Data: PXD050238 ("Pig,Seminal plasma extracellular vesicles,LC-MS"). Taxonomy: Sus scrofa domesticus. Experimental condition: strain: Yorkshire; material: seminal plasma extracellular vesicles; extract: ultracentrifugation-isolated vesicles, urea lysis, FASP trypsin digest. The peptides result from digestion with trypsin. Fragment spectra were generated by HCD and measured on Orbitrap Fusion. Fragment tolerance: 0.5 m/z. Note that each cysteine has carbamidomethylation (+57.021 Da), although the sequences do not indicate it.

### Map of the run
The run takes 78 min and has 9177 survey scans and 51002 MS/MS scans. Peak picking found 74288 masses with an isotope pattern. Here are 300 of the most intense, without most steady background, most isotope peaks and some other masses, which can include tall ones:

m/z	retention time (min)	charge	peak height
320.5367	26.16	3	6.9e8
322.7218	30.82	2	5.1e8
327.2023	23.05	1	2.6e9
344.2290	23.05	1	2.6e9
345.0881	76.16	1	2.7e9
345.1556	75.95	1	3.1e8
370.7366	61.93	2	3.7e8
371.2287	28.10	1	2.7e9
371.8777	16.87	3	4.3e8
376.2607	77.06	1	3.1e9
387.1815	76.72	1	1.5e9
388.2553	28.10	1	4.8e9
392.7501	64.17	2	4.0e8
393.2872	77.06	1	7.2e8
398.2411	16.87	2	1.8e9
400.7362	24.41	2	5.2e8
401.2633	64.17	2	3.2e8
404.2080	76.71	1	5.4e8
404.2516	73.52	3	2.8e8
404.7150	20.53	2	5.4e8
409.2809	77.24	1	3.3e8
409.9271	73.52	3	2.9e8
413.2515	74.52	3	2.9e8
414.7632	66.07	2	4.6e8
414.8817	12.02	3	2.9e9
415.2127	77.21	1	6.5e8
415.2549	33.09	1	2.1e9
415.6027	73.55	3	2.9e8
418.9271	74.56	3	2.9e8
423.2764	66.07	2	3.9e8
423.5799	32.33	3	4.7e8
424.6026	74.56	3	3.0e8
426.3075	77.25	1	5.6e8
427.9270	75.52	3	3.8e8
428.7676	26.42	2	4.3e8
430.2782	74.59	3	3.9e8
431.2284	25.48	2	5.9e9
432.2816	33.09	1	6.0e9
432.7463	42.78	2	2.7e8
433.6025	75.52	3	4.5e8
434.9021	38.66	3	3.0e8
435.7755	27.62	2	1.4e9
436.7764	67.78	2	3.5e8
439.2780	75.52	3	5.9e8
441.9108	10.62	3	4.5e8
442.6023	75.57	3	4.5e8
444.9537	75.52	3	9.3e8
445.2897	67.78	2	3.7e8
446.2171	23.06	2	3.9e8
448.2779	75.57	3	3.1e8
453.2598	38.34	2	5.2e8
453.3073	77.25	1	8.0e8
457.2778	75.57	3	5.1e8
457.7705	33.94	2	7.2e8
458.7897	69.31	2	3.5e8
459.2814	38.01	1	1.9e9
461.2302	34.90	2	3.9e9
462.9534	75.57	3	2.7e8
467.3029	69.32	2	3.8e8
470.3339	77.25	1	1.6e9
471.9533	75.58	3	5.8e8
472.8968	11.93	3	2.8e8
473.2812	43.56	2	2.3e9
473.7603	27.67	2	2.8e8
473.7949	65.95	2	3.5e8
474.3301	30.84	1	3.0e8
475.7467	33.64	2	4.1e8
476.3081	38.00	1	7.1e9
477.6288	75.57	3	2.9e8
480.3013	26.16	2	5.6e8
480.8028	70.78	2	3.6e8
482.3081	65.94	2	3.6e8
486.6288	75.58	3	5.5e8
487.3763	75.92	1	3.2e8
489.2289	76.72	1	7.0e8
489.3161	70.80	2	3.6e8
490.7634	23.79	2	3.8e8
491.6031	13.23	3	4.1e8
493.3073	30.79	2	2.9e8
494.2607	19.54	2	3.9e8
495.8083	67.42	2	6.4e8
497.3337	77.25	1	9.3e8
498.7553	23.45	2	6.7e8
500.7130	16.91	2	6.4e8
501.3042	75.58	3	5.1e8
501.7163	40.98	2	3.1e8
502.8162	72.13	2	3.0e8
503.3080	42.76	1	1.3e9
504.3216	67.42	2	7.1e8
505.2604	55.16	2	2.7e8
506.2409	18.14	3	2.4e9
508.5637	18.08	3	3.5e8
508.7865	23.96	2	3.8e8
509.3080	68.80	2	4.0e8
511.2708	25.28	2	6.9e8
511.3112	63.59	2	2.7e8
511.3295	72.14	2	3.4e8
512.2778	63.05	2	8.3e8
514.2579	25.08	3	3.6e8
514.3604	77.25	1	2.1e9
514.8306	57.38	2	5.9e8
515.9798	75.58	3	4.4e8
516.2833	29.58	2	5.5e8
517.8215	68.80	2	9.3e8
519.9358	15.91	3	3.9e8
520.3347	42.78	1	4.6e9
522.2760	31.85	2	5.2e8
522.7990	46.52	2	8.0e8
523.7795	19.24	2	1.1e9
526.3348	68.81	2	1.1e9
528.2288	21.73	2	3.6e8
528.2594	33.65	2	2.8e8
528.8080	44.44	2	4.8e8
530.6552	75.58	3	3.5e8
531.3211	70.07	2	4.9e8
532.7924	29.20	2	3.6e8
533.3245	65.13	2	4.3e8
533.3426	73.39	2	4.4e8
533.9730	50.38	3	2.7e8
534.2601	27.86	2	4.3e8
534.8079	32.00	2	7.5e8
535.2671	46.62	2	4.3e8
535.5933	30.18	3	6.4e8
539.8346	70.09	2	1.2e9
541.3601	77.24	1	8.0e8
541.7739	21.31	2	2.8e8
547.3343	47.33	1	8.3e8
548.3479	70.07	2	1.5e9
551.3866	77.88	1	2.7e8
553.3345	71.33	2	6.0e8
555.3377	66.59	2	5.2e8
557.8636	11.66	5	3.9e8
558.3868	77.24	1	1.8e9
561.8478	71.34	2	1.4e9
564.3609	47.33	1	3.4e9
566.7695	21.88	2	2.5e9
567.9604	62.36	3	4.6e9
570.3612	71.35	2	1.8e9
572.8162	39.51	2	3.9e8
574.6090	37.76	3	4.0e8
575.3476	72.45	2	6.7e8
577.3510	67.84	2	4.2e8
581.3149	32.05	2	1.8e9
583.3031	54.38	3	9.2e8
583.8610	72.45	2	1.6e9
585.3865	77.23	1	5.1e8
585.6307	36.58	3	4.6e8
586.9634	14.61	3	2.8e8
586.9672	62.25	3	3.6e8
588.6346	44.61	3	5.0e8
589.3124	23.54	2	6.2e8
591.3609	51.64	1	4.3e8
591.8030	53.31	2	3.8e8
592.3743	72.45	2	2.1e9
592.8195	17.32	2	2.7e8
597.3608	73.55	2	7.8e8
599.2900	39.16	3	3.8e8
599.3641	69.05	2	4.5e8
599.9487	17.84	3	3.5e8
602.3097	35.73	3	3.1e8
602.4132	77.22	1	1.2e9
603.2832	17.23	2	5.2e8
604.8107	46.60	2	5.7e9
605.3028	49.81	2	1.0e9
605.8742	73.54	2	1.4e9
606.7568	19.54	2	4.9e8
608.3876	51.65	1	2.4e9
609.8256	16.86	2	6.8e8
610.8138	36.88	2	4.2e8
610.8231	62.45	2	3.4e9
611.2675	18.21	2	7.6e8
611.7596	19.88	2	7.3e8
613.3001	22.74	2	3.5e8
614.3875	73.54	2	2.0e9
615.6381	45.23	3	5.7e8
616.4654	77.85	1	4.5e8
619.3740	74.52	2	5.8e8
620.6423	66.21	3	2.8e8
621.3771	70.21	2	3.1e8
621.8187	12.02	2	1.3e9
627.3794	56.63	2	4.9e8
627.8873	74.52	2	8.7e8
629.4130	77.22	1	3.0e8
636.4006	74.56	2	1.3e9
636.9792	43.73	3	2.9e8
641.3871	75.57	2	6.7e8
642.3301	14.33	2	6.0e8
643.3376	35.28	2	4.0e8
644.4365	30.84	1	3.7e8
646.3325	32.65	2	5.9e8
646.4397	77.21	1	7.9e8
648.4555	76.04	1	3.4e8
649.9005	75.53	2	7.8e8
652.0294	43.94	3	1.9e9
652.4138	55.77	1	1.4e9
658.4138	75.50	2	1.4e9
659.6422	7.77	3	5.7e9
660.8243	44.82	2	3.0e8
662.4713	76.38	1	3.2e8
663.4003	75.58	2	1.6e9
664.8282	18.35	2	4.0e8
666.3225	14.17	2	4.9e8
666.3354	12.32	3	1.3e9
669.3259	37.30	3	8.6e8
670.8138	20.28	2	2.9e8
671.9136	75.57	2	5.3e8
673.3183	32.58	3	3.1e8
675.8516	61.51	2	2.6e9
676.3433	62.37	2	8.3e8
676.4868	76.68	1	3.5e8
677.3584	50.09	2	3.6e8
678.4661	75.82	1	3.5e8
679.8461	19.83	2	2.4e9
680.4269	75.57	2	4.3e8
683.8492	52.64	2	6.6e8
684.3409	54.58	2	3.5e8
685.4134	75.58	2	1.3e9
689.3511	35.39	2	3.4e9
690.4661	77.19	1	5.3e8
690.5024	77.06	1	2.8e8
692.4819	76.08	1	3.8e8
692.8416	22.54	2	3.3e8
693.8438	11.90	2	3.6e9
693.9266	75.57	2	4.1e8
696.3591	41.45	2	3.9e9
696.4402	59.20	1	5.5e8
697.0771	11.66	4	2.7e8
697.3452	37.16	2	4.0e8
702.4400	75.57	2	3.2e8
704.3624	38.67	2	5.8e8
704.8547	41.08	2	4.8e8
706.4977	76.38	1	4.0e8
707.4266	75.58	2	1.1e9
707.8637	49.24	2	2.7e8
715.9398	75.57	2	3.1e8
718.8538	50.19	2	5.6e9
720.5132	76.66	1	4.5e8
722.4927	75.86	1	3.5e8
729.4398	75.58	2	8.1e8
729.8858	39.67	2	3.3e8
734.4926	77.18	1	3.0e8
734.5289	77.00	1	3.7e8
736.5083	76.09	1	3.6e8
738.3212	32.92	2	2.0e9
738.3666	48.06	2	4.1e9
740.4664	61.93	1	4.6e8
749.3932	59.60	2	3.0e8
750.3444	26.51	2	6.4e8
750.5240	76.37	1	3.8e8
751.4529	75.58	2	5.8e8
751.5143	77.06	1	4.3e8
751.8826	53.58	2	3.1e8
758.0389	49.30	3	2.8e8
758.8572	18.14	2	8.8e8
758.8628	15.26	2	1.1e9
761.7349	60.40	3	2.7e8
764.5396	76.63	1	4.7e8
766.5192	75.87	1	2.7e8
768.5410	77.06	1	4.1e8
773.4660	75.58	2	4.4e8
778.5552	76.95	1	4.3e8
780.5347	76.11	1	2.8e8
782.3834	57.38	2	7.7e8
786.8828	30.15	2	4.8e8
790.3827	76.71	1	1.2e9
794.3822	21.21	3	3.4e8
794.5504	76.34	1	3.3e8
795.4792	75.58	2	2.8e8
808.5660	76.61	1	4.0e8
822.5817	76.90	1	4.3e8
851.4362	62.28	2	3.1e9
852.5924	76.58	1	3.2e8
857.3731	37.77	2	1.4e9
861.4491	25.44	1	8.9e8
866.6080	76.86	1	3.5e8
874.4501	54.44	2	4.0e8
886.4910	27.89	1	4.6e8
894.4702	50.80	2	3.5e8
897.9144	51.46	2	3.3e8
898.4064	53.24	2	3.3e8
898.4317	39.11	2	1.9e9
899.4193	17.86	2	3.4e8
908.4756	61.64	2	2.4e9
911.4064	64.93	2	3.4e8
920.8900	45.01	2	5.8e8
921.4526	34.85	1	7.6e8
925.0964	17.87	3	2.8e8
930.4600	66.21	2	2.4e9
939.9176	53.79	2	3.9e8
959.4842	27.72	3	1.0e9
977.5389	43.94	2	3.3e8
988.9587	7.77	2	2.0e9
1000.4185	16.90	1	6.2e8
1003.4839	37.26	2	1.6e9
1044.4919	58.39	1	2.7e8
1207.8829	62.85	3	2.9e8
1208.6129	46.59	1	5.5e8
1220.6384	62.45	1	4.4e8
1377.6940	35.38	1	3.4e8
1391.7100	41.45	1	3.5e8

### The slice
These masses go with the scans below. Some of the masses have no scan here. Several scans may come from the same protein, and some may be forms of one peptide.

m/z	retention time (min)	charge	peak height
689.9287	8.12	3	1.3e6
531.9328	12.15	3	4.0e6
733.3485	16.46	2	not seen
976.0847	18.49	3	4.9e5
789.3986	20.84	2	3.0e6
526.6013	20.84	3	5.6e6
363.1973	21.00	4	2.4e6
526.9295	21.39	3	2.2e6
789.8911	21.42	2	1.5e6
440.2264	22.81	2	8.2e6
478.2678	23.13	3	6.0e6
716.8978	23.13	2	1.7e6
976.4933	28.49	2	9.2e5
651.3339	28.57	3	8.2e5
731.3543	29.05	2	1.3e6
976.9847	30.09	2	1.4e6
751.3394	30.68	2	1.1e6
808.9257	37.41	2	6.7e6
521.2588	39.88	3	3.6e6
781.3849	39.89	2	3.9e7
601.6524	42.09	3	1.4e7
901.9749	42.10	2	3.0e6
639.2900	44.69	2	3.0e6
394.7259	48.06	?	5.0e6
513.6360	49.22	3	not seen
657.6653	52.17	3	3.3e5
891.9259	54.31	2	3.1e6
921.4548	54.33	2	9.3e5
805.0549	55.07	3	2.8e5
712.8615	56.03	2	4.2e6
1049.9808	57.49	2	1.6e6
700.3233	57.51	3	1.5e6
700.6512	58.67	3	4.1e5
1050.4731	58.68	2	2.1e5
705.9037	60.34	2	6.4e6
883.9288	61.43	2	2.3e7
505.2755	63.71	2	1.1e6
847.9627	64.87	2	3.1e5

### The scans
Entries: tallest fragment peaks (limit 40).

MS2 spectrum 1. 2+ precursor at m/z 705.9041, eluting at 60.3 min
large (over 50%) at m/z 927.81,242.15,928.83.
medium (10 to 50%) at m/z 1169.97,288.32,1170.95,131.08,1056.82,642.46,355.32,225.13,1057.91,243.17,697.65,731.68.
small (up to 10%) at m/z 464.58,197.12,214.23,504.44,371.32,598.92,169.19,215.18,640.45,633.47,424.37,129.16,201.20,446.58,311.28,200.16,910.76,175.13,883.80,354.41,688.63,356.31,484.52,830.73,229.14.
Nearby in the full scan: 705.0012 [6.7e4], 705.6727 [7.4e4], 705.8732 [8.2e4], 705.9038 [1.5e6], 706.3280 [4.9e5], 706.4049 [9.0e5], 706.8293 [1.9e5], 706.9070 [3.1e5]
Shortlist:
  LQLEPVNITDLR, 0.99
Annotation: y1 at 175.13, y2 at 288.32, y4 at 504.44, y6 at 731.68, y7 at 830.73, y8 at 927.81, y8++ at 464.58, y9 at 1056.82, y10 at 1169.97, b2 at 242.15, b3 at 355.32, b4 at 484.52, y8-NH3 at 910.76, b2-NH3 at 225.13, a2 at 214.23, b3 isotope at 356.31, y8 isotope at 928.83, y9 isotope at 1057.91, y10 isotope at 1170.95

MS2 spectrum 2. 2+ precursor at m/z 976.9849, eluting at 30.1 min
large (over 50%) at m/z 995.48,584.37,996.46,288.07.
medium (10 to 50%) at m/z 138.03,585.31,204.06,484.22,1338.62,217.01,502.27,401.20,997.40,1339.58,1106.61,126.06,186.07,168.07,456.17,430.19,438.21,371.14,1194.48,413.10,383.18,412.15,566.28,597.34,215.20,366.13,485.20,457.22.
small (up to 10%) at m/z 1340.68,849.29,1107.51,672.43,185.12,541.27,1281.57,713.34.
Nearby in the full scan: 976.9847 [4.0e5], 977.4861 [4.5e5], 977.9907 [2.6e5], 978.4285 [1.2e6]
Shortlist:
  TN(deam)AITLGSAQPGQEPGPGEK, 0.98
Annotation: y4 at 430.19, y6 at 584.37, y7 at 713.34, y10 at 995.48, y12 at 1194.48, y13 at 1281.57, y14 at 1338.62, b2 at 217.01, b3 at 288.07, b4 at 401.20, b5 at 502.27, b7 at 672.43, y4-H2O at 412.15, y4-NH3 at 413.10, y6-H2O at 566.28, b4-H2O at 383.18, b5-H2O at 484.22, b6-H2O at 597.34, y6 isotope at 585.31, y10 isotope at 996.46, y14 isotope at 1339.58

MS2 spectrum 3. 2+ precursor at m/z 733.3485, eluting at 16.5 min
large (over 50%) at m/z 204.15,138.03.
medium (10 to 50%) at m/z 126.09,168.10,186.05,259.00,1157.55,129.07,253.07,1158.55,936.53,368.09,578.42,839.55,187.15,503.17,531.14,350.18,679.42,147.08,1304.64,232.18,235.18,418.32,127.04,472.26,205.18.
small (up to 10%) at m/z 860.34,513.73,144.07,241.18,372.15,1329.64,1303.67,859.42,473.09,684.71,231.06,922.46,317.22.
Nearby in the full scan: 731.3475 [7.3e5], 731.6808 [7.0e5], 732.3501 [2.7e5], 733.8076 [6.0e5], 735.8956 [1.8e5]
Shortlist:
  EEIATM(ox)ETINNGK, 0.90
Annotation: y1 at 147.08, y2 at 204.15, y8 at 922.46, b2 at 259.00, b3 at 372.15, y1-H2O at 129.07, y2-H2O at 186.05, b2-H2O at 241.18, a2 at 231.06

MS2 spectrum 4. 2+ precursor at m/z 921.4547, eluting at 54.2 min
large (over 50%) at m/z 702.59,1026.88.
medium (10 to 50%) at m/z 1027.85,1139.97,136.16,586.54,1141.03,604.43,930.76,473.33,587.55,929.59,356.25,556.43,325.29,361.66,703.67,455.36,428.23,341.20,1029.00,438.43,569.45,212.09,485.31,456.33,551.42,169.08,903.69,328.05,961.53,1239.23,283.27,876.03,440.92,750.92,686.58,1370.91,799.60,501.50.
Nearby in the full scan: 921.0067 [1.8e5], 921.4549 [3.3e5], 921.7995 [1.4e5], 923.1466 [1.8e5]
Shortlist:
  NGDSVMVLPNIPEEEAK, 0.90
Annotation: y6 at 702.59, y8 at 929.59, y9 at 1026.88, y10 at 1139.97, b5 at 473.33, b6 at 604.43, b4-H2O at 356.25, b5-H2O at 455.36, b6-H2O at 586.54, b7-NH3 at 686.58, b8-NH3 at 799.60

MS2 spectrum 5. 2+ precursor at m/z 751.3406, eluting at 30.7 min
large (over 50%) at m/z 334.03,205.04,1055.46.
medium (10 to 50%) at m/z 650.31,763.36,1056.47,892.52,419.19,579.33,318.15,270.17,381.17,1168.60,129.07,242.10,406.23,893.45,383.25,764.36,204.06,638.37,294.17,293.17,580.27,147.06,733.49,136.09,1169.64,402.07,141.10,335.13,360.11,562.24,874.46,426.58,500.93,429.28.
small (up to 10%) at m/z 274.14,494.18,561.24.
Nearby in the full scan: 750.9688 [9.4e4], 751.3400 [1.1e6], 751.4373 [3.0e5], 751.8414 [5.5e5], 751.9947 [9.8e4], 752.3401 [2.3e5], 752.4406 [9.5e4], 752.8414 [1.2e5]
Shortlist:
  M(ox)GEIYEIACTNGK, 0.99
Annotation: y1 at 147.06, y2 at 204.06, y3 at 318.15, y4 at 419.19, y5 at 579.33, y6 at 650.31, y7 at 763.36, y8 at 892.52, y9 at 1055.46, y10 at 1168.60, b2 at 205.04, b3 at 334.03, y1-H2O at 129.07, y5-H2O at 561.24, y5-NH3 at 562.24, y8-H2O at 874.46, b4-H2O at 429.28, imm Y at 136.09, y5 isotope at 580.27, y7 isotope at 764.36, y8 isotope at 893.45, y9 isotope at 1056.47, y10 isotope at 1169.64

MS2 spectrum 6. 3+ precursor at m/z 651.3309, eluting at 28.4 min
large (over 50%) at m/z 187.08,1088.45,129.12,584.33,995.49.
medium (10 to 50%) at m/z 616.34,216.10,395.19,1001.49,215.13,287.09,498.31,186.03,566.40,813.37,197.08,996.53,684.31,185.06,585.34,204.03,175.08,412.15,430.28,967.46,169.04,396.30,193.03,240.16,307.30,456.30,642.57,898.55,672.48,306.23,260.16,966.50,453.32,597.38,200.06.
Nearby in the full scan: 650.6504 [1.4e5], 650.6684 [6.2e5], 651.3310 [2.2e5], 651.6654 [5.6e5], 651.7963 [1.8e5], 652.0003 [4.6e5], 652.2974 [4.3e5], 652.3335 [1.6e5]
Compared with scan 2, this peptide measures about 0.98 Da lighter. Shared peaks include scan 2's y4, y6 and y10.
Shortlist:
  TNAITLGSAQPGQEPGPGEK, 0.90
Annotation: y4 at 430.28, y6 at 584.33, y9 at 898.55, y10 at 995.49, y10++ at 498.31, b2 at 216.10, b3 at 287.09, y1-H2O at 129.12, y6-H2O at 566.40, b6-NH3 at 597.38, y6 isotope at 585.34, y10 isotope at 996.53

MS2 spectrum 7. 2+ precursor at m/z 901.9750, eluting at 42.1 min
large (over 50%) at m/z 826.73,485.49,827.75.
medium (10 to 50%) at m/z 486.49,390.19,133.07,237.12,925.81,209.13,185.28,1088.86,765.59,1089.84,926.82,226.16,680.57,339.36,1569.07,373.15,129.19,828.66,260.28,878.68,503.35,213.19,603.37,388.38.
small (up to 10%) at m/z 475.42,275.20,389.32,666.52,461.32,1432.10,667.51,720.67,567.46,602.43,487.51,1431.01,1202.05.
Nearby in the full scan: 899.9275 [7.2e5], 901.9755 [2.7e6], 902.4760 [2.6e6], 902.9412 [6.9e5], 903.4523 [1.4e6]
Shortlist:
  VLCGGDLYVPEDPKLK, 0.99
Annotation: y2 at 260.28, y3 at 388.38, y4 at 485.49, y7 at 826.73, y8 at 925.81, y9 at 1088.86, y10 at 1202.05, y13 at 1431.01, b2 at 213.19, b3 at 373.15, b6 at 602.43, b8 at 878.68, y1-H2O at 129.19, a2 at 185.28, y4 isotope at 486.49, y7 isotope at 827.75, y8 isotope at 926.82, y9 isotope at 1089.84

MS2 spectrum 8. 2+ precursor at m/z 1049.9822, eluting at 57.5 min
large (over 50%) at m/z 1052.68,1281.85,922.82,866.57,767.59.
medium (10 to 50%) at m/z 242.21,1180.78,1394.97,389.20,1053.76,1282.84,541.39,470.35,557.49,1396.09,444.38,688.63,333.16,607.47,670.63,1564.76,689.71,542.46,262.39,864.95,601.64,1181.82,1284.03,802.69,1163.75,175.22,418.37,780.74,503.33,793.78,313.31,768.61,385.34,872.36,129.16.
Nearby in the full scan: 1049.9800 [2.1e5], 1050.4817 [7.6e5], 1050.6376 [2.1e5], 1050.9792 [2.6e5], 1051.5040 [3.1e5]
Shortlist:
  GALMANFLTQGEVCCNGTR, 0.99
Annotation: y1 at 175.22, y3 at 333.16, y5 at 607.47, y6 at 767.59, y7 at 866.57, y9 at 1052.68, y10 at 1180.78, y11 at 1281.85, y12 at 1394.97, b2 at 129.16, b3 at 242.21, b5 at 444.38, y10-NH3 at 1163.75, b6-NH3 at 541.39, b7-NH3 at 688.63, y6 isotope at 768.61, y9 isotope at 1053.76, y10 isotope at 1181.82, y11 isotope at 1282.84, y12 isotope at 1396.09

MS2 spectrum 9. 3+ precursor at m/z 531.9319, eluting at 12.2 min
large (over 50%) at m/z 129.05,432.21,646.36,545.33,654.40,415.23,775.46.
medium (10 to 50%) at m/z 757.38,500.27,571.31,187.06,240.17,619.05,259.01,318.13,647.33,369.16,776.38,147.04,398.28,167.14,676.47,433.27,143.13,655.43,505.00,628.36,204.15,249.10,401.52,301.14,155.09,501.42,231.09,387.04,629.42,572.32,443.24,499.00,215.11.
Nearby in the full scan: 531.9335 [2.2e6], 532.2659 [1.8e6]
Compared with scan 3, the neutral mass is about 128.09 Da heavier. Shared peaks include scan 3's y1 and y2. Moved by the same mass: that scan's b2 to 387.04 (b3 here), b3 to 500.27 (b4 here).
Shortlist:
  KEEIATM(ox)ETINNGK, 0.99
Annotation: y1 at 147.04, y2 at 204.15, y3 at 318.13, y4 at 432.21, y5 at 545.33, y6 at 646.36, y7 at 775.46, b3 at 387.04, b4 at 500.27, b5 at 571.31, y3-NH3 at 301.14, y6-H2O at 628.36, b2-H2O at 240.17, b3-H2O at 369.16, y4 isotope at 433.27, y6 isotope at 647.33, y7 isotope at 776.38

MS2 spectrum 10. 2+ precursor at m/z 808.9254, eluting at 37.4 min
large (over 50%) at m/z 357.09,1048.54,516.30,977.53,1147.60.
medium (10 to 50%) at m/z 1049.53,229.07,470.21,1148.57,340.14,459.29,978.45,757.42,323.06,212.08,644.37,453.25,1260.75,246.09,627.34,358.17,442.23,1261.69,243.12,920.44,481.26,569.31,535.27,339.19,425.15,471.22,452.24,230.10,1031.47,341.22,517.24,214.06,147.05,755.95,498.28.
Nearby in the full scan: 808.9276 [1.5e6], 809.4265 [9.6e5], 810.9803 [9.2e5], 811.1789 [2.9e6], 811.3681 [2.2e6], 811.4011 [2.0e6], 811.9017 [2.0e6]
Shortlist:
  NNQLVAGYLQGPNTK, 0.99
Annotation: y1 at 147.05, y4 at 459.29, y5 at 516.30, y6 at 644.37, y7 at 757.42, y8 at 920.44, y9 at 977.53, y10 at 1048.54, y11 at 1147.60, y12 at 1260.75, b2 at 229.07, b3 at 357.09, b4 at 470.21, b5 at 569.31, y5-H2O at 498.28, y6-NH3 at 627.34, y10-NH3 at 1031.47, b2-NH3 at 212.08, b3-H2O at 339.19, b3-NH3 at 340.14, b4-H2O at 452.24, b4-NH3 at 453.25, a4 or y4-NH3 at 442.23, b3 isotope at 358.17, b4 isotope at 471.22, y5 isotope at 517.24, y9 isotope at 978.45, y10 isotope at 1049.53, y11 isotope at 1148.57, y12 isotope at 1261.69

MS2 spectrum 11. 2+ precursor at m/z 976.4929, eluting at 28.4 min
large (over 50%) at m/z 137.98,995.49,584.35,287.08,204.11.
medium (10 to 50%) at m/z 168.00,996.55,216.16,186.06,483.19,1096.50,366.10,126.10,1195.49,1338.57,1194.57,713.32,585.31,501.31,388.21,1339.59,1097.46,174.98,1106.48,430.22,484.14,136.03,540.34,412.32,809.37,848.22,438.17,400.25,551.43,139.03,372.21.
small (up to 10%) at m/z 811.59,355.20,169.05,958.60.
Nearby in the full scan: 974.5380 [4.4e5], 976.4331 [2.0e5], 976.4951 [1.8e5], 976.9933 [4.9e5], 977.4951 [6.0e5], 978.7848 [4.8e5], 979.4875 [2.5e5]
Same neutral mass as scan 6, in a different charge state and at about the same time. Shared peaks include scan 6's b2, b3, y4, y6 and y10.
Shortlist:
  TNAITLGSAQPGQEPGPGEK, 0.99
Annotation: y4 at 430.22, y6 at 584.35, y7 at 713.32, y10 at 995.49, y12 at 1194.57, y14 at 1338.57, b2 at 216.16, b3 at 287.08, b4 at 400.25, b5 at 501.31, y11-NH3 at 1106.48, b5-H2O at 483.19, a4 at 372.21, y6 isotope at 585.31, y10 isotope at 996.55, y14 isotope at 1339.59

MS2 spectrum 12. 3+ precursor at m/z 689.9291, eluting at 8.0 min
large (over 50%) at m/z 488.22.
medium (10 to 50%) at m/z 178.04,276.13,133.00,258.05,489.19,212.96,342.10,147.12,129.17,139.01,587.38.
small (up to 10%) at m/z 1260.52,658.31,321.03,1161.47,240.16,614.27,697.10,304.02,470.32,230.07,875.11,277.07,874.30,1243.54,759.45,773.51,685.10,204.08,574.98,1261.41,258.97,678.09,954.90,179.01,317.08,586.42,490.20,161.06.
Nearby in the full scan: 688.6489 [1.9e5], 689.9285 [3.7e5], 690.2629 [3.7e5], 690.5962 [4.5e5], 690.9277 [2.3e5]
Shortlist: not identified

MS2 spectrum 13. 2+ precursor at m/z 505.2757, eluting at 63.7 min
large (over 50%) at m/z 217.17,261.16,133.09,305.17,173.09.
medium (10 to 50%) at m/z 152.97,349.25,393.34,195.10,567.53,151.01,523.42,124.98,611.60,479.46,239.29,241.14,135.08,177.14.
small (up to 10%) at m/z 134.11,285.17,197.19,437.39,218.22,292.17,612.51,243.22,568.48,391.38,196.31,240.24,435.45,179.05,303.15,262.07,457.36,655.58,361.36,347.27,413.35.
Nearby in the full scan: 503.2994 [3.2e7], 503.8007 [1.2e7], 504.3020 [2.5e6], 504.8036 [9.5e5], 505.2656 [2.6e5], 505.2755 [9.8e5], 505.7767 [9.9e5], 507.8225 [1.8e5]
Shortlist: unknown

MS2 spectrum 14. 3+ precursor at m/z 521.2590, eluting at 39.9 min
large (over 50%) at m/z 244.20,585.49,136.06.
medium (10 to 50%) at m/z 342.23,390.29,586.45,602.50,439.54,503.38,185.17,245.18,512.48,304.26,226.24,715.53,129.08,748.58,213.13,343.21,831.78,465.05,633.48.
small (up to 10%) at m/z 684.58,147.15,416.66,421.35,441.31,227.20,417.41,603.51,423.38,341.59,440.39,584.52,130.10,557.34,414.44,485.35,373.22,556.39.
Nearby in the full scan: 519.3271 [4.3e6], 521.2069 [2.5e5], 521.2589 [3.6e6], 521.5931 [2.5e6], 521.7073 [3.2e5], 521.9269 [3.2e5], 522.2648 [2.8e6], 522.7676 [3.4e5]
Relative to scan 7, this peptide measures about 241.18 Da lighter. Shared peaks include scan 7's b2 and b3. Moved by the same mass: that scan's y3 to 147.15 (y1 here), y4 to 244.20 (y2 here), y7 to 585.49 (y5 here), y8 to 684.58 (y6 here).
Shortlist:
  VLCGGDLYVPEDPK, 0.99
Annotation: y1 at 147.15, y2 at 244.20, y5 at 585.49, y6 at 684.58, b2 at 213.13, b3 at 373.22, b7 at 715.53, y2-H2O at 226.24, b6-H2O at 584.52, b6 or b11++ at 602.50, imm Y at 136.06, y5 isotope at 586.45

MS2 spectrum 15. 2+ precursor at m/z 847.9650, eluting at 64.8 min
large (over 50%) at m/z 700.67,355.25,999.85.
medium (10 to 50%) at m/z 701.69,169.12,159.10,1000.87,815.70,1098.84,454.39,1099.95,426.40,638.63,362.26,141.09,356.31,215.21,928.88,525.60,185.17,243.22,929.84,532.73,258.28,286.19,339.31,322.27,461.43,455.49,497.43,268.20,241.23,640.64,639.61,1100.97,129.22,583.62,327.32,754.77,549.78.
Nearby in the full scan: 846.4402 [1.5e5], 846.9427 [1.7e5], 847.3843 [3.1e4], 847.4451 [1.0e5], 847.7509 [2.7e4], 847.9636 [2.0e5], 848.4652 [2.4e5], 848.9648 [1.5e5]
Shortlist:
  EIPAWVALDPAAVNTK, 0.99
Annotation: y3 at 362.26, y4 at 461.43, y5 at 532.73, y7 at 700.67, y8 at 815.70, y9 at 928.88, y10 at 999.85, y11 at 1098.84, b2 at 243.22, y1-H2O at 129.22, b3-H2O at 322.27, a2 at 215.21, imm W at 159.10, y7 isotope at 701.69, y9 isotope at 929.84, y10 isotope at 1000.87, y11 isotope at 1099.95

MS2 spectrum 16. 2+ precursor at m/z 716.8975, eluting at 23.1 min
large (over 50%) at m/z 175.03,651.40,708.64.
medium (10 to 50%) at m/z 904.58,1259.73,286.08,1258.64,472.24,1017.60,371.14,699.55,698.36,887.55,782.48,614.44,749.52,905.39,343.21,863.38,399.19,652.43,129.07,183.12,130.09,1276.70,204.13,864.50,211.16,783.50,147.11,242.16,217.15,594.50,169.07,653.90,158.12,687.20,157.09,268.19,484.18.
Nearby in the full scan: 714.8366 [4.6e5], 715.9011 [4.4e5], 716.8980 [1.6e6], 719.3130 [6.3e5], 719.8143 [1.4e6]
Shortlist:
  MGPLINRPHLER, 0.90
Annotation: y1 at 175.03, y5 at 651.40, b3 at 286.08, b4 at 399.19, b7 at 782.48, b11 at 1258.64, y1-H2O at 157.09, y1-NH3 at 158.12, y8-NH3 at 1017.60, b3-H2O at 268.19, a4 at 371.14, a5 at 484.18, y5 isotope at 652.43, b7 isotope at 783.50

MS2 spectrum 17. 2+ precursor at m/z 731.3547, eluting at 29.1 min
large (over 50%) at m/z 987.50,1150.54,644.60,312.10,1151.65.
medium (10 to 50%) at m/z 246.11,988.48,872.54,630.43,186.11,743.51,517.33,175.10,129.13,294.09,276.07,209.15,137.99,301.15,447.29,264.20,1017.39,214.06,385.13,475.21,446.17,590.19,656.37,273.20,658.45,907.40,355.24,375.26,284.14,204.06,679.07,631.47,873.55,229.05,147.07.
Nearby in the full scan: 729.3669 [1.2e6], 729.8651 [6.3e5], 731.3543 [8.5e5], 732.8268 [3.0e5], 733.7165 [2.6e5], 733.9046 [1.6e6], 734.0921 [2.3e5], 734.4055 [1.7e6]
Shortlist:
  SSHYDELLAAEAR, 0.99
Annotation: y2 at 246.11, y3 at 375.26, y4 at 446.17, y5 at 517.33, y6 at 630.43, y7 at 743.51, y8 at 872.54, y9 at 987.50, y10 at 1150.54, b3 at 312.10, b4 at 475.21, b5 at 590.19, y2-NH3 at 229.05, y12-H2O++ at 679.07, b3-H2O at 294.09, a2 at 147.07, a3 at 284.14, a4 at 447.29, y1 or b2 at 175.10, y11++ or b12++ at 644.60, y6 isotope at 631.47, y8 isotope at 873.55, y9 isotope at 988.48, y10 isotope at 1151.65

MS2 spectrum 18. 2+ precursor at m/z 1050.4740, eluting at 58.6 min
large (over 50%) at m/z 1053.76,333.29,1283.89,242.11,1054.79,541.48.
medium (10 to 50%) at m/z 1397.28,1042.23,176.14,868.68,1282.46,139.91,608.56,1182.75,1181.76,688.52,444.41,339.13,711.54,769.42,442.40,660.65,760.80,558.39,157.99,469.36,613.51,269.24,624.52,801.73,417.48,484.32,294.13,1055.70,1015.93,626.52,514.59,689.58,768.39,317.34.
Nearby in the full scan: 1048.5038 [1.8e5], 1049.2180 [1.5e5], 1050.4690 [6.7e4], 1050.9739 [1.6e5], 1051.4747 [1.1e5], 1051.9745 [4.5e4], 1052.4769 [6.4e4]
Against scan 8, this peptide measures about 0.98 Da heavier. Recurring here: scan 8's b3, b5 and y3.
Shortlist:
  GALMANFLTQGEVCCN(deam)GTR, 0.98
Annotation: y3 at 333.29, y5 at 608.56, y6 at 768.39, y9 at 1053.76, y10 at 1181.76, y11 at 1282.46, b3 at 242.11, b5 at 444.41, b6 at 558.39, b6-NH3 at 541.48, b7-NH3 at 688.52, b8-NH3 at 801.73, y9 isotope at 1054.79

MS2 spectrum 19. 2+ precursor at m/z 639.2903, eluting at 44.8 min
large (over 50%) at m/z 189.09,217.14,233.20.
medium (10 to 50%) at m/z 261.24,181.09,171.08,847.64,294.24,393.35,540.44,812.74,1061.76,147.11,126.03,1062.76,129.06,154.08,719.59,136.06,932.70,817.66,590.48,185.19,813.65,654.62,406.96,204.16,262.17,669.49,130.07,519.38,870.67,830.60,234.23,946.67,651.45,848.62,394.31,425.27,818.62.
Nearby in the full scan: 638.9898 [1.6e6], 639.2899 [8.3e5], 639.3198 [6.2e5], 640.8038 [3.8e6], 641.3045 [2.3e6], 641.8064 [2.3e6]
Shortlist:
  SEEDYNFVFK, 0.99
Annotation: y1 at 147.11, y2 at 294.24, y3 at 393.35, y4 at 540.44, y5 at 654.62, y6 at 817.66, y7 at 932.70, y8 at 1061.76, b2 at 217.14, a2 at 189.09, imm Y at 136.06, y6 isotope at 818.62

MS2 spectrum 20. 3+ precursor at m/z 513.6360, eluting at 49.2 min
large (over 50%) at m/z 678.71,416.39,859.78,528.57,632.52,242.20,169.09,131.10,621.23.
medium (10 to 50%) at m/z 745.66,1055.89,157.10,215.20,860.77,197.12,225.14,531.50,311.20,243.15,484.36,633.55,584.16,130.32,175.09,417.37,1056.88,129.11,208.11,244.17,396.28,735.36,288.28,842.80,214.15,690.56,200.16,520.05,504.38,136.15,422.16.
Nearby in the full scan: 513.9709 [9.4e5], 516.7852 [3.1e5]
Compared with scan 1, the neutral mass is about 128.09 Da heavier. The peaks in common include scan 1's b2 and b4. Moved by the same mass, divided by the ion's charge: that scan's y2 to 416.39 (y3 here), y4 to 632.52 (y5 here), y6 to 859.78 (y7 here), y8 to 1055.89 (y9 here), y8++ to 528.57 (y9++ here).
Shortlist:
  LQLEPVNITDLRK, 0.99
Annotation: y3 at 416.39, y4 at 531.50, y5 at 632.52, y6 at 745.66, y7 at 859.78, y9 at 1055.89, y9++ at 528.57, b2 at 242.20, b4 at 484.36, y1-H2O at 129.11, y1-NH3 at 130.32, y10-H2O++ at 584.16, y3 isotope at 417.37, y5 isotope at 633.55, y7 isotope at 860.77, y9 isotope at 1056.88

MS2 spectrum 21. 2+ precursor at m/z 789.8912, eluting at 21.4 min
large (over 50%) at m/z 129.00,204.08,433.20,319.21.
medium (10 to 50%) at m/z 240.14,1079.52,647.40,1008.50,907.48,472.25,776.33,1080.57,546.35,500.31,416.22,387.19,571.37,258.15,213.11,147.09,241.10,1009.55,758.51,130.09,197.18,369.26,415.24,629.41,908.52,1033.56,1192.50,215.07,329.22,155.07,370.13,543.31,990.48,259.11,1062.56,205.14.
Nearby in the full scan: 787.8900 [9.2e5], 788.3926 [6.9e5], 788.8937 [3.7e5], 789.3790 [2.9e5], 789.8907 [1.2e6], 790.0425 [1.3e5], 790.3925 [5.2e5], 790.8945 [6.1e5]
Relative to scan 9, this peptide measures about 15.01 Da lighter. Shared peaks include that scan's b3, b4, b5, y1 and y2.
Shortlist:
  KEEIATMETINN(deam)GK, 0.98
Annotation: y1 at 147.09, y2 at 204.08, y3 at 319.21, y4 at 433.20, y5 at 546.35, y6 at 647.40, y7 at 776.33, y8 at 907.48, y9 at 1008.50, y10 at 1079.52, y11 at 1192.50, b2 at 258.15, b3 at 387.19, b4 at 500.31, b5 at 571.37, b9 at 1033.56, y1-H2O at 129.00, y4-H2O at 415.24, y4-NH3 at 416.22, y6-H2O at 629.41, y9-H2O at 990.48, y10-NH3 at 1062.56, b2-H2O at 240.14, b3-H2O at 369.26, a4 at 472.25, a5 at 543.31, y8 isotope at 908.52, y9 isotope at 1009.55, y10 isotope at 1080.57

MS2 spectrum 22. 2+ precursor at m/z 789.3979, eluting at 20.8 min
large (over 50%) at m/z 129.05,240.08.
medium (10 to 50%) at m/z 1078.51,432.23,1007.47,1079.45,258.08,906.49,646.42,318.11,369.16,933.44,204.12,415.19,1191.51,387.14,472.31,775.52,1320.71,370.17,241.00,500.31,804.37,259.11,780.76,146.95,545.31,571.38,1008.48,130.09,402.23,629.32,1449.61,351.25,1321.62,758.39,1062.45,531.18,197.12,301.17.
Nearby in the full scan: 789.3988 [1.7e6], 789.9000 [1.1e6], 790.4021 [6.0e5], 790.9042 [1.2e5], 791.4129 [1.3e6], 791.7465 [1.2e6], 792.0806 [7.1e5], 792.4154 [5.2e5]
Compared with scan 21, this peptide measures about 0.99 Da lighter. Shared peaks include scan 21's b2, b3, b4, b5, y1 and y2.
Shortlist:
  KEEIATMETINNGK, 0.99
Annotation: y1 at 146.95, y2 at 204.12, y3 at 318.11, y4 at 432.23, y5 at 545.31, y6 at 646.42, y7 at 775.52, y8 at 906.49, y9 at 1007.47, y10 at 1078.51, y11 at 1191.51, y12 at 1320.71, y13 at 1449.61, b2 at 258.08, b3 at 387.14, b4 at 500.31, b5 at 571.38, b7++ at 402.23, y1-H2O at 129.05, y3-NH3 at 301.17, y4-NH3 at 415.19, y6-NH3 at 629.32, y7-NH3 at 758.39, b2-H2O at 240.08, b3-H2O at 369.16, a4 at 472.31, y9 isotope at 1008.48, y10 isotope at 1079.45, y12 isotope at 1321.62

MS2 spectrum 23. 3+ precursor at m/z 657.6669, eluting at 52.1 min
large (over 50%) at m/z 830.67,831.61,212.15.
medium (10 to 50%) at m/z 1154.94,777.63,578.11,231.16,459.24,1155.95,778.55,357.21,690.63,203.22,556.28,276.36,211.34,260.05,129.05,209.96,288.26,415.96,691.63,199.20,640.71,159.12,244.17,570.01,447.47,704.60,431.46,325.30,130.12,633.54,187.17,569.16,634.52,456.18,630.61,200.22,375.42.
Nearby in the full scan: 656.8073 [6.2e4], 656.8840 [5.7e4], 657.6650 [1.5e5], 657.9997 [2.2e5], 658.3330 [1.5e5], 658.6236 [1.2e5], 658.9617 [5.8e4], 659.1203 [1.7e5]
Shortlist:
  N(deam)GDSVMVLPNIPEEEAKK, 0.75
Annotation: y7 at 830.67, y7++ at 415.96, y10 at 1154.94, y10++ at 578.11, b3 at 288.26, b4 at 375.42, b7 at 704.60, y10-H2O++ at 569.16, b4-H2O at 357.21, y7 isotope at 831.61, y10 isotope at 1155.95

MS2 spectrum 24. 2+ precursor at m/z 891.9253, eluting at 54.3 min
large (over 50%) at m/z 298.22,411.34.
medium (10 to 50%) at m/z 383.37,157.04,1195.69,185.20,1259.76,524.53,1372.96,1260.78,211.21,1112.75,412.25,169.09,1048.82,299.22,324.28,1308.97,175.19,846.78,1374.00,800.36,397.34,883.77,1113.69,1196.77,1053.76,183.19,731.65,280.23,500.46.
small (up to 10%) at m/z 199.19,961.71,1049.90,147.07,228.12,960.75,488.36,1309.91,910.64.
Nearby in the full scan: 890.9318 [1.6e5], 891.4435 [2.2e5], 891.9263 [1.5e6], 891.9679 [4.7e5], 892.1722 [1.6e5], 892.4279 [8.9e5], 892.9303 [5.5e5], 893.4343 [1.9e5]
Shortlist:
  SPLIIFSDCDM(ox)GNAVK, 0.99
Annotation: y1 at 147.07, y5 at 488.36, y8 at 910.64, y10 at 1112.75, y11 at 1259.76, y12 at 1372.96, y14++ at 800.36, b2 at 185.20, b3 at 298.22, b4 at 411.34, b5 at 524.53, b3-H2O at 280.23, a4 at 383.37, b4 isotope at 412.25, y10 isotope at 1113.69, y11 isotope at 1260.78, y12 isotope at 1374.00

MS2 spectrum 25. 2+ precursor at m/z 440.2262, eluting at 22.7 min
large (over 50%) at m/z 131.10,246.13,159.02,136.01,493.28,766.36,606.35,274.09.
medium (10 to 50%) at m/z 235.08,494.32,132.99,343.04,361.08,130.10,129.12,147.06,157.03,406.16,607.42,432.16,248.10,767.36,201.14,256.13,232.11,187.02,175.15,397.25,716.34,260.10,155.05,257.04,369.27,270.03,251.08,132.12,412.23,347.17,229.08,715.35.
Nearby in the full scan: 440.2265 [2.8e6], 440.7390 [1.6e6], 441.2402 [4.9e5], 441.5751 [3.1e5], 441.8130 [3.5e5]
Shortlist:
  LCLSCVK, 0.99
Annotation: y1 at 147.06, y3 at 406.16, y4 at 493.28, y5 at 606.35, y6 at 766.36, b2 at 274.09, y1-H2O at 129.12, y2-NH3 at 229.08, b2-H2O at 256.13, b3-H2O at 369.27, b6-H2O at 715.35, y2 or a2 at 246.13, y5 isotope at 607.42, y6 isotope at 767.36

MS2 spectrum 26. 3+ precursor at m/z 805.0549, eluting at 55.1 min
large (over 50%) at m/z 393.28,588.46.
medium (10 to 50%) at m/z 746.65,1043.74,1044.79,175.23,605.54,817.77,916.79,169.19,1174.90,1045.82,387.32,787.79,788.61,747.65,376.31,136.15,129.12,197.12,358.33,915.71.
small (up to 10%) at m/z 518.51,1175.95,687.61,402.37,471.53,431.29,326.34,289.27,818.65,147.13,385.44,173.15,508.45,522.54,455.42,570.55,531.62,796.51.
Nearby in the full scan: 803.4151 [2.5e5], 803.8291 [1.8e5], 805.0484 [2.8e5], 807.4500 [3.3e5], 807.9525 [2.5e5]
Shortlist:
  VWAHYEEQPVEEVAPMLEEK, 0.99
Annotation: y4 at 518.51, y6 at 746.65, y7 at 817.77, y8 at 916.79, y9 at 1045.82, y10 at 1174.90, b7 at 915.71, b8 at 1043.74, b8++ at 522.54, y6 isotope at 747.65, y7 isotope at 818.65, y10 isotope at 1175.95

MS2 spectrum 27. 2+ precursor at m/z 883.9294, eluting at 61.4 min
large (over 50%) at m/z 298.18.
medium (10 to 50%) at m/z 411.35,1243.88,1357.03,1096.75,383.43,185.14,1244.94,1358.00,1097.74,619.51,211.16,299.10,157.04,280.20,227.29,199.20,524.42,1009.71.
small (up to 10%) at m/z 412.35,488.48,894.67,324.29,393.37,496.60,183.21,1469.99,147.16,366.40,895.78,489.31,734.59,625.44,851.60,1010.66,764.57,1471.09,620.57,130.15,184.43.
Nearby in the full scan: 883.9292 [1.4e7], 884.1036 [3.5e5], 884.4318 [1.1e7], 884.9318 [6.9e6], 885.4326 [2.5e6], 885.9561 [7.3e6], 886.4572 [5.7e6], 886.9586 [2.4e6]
Relative to scan 24, this peptide measures about 15.99 Da lighter. Recurring here: that scan's b2, b3, b4, b5, y1 and y5. Moved by the same mass: that scan's y8 to 894.67, y10 to 1096.75, y11 to 1243.88, y12 to 1357.03.
Shortlist:
  SPLIIFSDCDMGNAVK, 0.99
Annotation: y1 at 147.16, y5 at 488.48, y6 at 619.51, y7 at 734.59, y8 at 894.67, y9 at 1009.71, y10 at 1096.75, y11 at 1243.88, y12 at 1357.03, y13 at 1469.99, b2 at 185.14, b3 at 298.18, b4 at 411.35, b5 at 524.42, y1-NH3 at 130.15, b3-H2O at 280.20, b4-H2O at 393.37, a2 at 157.04, a4 at 383.43, a5 or y9-H2O++ at 496.60, b4 isotope at 412.35, y6 isotope at 620.57, y8 isotope at 895.78, y9 isotope at 1010.66, y10 isotope at 1097.74, y11 isotope at 1244.94, y12 isotope at 1358.00, y13 isotope at 1471.09

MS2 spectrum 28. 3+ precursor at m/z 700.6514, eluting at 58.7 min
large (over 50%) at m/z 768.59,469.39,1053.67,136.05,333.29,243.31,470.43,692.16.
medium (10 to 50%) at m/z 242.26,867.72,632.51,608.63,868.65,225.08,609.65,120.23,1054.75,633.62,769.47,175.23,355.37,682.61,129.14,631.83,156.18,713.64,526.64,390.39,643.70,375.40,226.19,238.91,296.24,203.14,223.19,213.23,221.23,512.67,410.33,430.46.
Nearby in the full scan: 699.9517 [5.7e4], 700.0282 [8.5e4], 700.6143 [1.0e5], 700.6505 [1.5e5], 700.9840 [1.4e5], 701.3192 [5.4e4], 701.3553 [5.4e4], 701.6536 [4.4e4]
The same neutral mass as scan 18, in a different charge state and at about the same time. Shared peaks include scan 18's b3, y3, y6 and y9.
Shortlist:
  GALMANFLTQGEVCCN(deam)GTR, 0.98
Annotation: y1 at 175.23, y3 at 333.29, y6 at 768.59, y7 at 867.72, y9 at 1053.67, b2 at 129.14, b3 at 242.26, y4-H2O at 430.46, b4-H2O at 355.37, y5 or b12-H2O++ at 608.63, imm F at 120.23, y6 isotope at 769.47, y9 isotope at 1054.75

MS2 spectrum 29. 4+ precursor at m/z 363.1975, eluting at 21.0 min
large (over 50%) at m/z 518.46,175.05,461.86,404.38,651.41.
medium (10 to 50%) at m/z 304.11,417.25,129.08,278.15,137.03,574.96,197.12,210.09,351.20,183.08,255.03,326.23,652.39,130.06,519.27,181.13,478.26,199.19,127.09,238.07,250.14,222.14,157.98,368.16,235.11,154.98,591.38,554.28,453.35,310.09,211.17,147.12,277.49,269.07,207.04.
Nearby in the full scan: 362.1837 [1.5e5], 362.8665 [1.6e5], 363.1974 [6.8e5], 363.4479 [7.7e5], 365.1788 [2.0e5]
Shortlist:
  M(ox)GPLIN(deam)RPHLER, 0.98
Annotation: y1 at 175.05, y2 at 304.11, y3 at 417.25, y4 at 554.28, y5 at 651.41, y5++ at 326.23, y6++ at 404.38, y7++ at 461.86, y8++ at 518.46, y9++ at 574.96, y5 isotope at 652.39

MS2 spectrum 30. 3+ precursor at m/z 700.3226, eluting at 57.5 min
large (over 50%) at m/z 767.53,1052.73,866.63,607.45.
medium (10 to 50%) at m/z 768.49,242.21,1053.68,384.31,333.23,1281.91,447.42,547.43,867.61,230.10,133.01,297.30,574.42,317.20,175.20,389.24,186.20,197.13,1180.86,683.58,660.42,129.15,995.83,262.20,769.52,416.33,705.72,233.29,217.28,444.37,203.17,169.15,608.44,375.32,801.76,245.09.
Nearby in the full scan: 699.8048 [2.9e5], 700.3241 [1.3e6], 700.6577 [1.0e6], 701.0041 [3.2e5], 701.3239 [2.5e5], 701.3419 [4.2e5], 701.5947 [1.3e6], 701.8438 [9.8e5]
The same neutral mass as scan 8, at another charge and at about the same time. The peaks in common include that scan's y1, y3, y5, y6, y7, y9, y10 and y11.
Shortlist:
  GALMANFLTQGEVCCNGTR, 0.99
Annotation: y1 at 175.20, y3 at 333.23, y4 at 447.42, y5 at 607.45, y6 at 767.53, y6++ at 384.31, y7 at 866.63, y8 at 995.83, y9 at 1052.73, y10 at 1180.86, y11 at 1281.91, b2 at 129.15, b3 at 242.21, b5 at 444.37, b7 at 705.72, a5 at 416.33, y5 isotope at 608.44, y6 isotope at 768.49, y7 isotope at 867.61, y9 isotope at 1053.68

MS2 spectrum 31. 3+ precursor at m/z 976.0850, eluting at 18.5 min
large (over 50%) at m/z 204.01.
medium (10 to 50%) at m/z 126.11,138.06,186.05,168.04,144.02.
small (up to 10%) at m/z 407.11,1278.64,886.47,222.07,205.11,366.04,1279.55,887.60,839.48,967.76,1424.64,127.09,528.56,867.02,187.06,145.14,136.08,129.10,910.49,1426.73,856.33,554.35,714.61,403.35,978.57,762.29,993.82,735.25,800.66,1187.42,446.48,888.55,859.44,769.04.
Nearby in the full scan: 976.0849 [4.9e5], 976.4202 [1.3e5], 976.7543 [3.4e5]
Shortlist: unassigned

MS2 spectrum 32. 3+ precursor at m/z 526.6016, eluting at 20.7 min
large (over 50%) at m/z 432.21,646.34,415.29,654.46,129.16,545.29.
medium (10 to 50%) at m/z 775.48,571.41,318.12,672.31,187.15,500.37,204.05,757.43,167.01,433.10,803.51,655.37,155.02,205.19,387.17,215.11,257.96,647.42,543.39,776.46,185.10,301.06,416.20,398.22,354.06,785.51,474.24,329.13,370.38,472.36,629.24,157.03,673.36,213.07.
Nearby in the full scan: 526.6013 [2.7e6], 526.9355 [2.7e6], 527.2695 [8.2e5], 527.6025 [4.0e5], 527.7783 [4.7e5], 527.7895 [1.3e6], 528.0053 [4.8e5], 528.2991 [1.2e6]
Same neutral mass as scan 22, at another charge and at about the same time. Shared peaks include scan 22's b4, b5, y2, y3, y4, y5, y6 and y7.
Shortlist:
  KEEIATMETINNGK, 0.99
Annotation: y2 at 204.05, y3 at 318.12, y4 at 432.21, y5 at 545.29, y6 at 646.34, y7 at 775.48, b2 at 257.96, b3 at 387.17, b4 at 500.37, b5 at 571.41, b6 at 672.31, b7 at 803.51, y1-H2O at 129.16, y3-NH3 at 301.06, y6-NH3 at 629.24, y4 isotope at 433.10, y6 isotope at 647.42, b6 isotope at 673.36, y7 isotope at 776.46

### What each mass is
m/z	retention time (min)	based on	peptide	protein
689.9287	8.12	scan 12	unknown	-
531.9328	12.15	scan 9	KEEIATM(ox)ETINNGK	ALDH9A1
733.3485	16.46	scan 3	EEIATM(ox)ETINNGK	ALDH9A1
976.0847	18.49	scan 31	unknown	-
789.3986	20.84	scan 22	KEEIATMETINNGK	ALDH9A1
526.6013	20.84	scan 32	KEEIATMETINNGK	ALDH9A1
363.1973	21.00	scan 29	M(ox)GPLIN(deam)RPHLER	ALDH9A1
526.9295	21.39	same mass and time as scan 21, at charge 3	KEEIATMETINN(deam)GK	ALDH9A1
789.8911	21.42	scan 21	KEEIATMETINN(deam)GK	ALDH9A1
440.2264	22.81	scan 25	LCLSCVK	Interleukin-1 (A0A8D1DSL4)
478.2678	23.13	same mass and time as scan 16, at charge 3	MGPLINRPHLER	ALDH9A1
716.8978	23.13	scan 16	MGPLINRPHLER	ALDH9A1
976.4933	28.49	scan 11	TNAITLGSAQPGQEPGPGEK	RAB25
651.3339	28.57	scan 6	TNAITLGSAQPGQEPGPGEK	RAB25
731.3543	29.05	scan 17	SSHYDELLAAEAR	SND1
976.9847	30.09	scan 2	TN(deam)AITLGSAQPGQEPGPGEK	RAB25
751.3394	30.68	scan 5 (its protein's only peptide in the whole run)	M(ox)GEIYEIACTNGK	DEFB128 (rests on one peptide)
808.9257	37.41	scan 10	NNQLVAGYLQGPNTK	Interleukin-1 (A0A8D1DSL4)
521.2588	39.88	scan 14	VLCGGDLYVPEDPK	ALDH9A1
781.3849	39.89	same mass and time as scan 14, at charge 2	VLCGGDLYVPEDPK	ALDH9A1
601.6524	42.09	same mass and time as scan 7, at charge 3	VLCGGDLYVPEDPKLK	ALDH9A1
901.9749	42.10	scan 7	VLCGGDLYVPEDPKLK	ALDH9A1
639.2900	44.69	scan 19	SEEDYNFVFK	RAB25
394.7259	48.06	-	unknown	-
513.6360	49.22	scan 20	LQLEPVNITDLRK	Interleukin-1 (A0A8D1DSL4)
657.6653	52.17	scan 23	N(deam)GDSVMVLPNIPEEEAKK (uncertain)	PRDX6, if the peptide is right
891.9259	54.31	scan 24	SPLIIFSDCDM(ox)GNAVK	ALDH9A1
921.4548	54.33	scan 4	NGDSVMVLPNIPEEEAK	PRDX6
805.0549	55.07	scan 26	VWAHYEEQPVEEVAPMLEEK	SND1
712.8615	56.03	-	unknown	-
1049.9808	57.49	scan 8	GALMANFLTQGEVCCNGTR	ALDH9A1
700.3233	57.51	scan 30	GALMANFLTQGEVCCNGTR	ALDH9A1
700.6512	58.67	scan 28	GALMANFLTQGEVCCN(deam)GTR	ALDH9A1
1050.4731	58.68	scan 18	GALMANFLTQGEVCCN(deam)GTR	ALDH9A1
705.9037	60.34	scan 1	LQLEPVNITDLR	Interleukin-1 (A0A8D1DSL4)
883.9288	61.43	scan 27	SPLIIFSDCDMGNAVK	ALDH9A1
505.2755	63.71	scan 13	unknown	-
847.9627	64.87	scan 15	EIPAWVALDPAAVNTK	MHC class I-like antigen recognition-like domain-containing protein (A0A8D1EEC8)

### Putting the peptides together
- Scans 1, 10, 20 and 25: 4 peptides of Interleukin-1 (A0A8D1DSL4). These scans cover residues 34-48, 72-78 and 85-97 of its 159 residues.
- Scans 2, 6, 11 and 19: 2 peptides of Ras-related protein Rab-25 (RAB25, A0A8D1TGJ8). These scans cover residues 5-14 and 187-206 of its 213 residues.
- Scans 3, 7, 8, 9, 14, 16, 18, 21, 22, 24, 27, 28, 29, 30 and 32: 7 peptides of 4-trimethylaminobutyraldehyde dehydrogenase (ALDH9A1, Q29228). These scans cover residues 88-101, 259-293, 327-338 and 353-368 of its 494 residues.
- Scans 17 and 26: 2 peptides of Staphylococcal nuclease domain-containing protein (SND1, A0A8D1MXM2). These scans cover residues 473-485 and 657-676 of its 910 residues.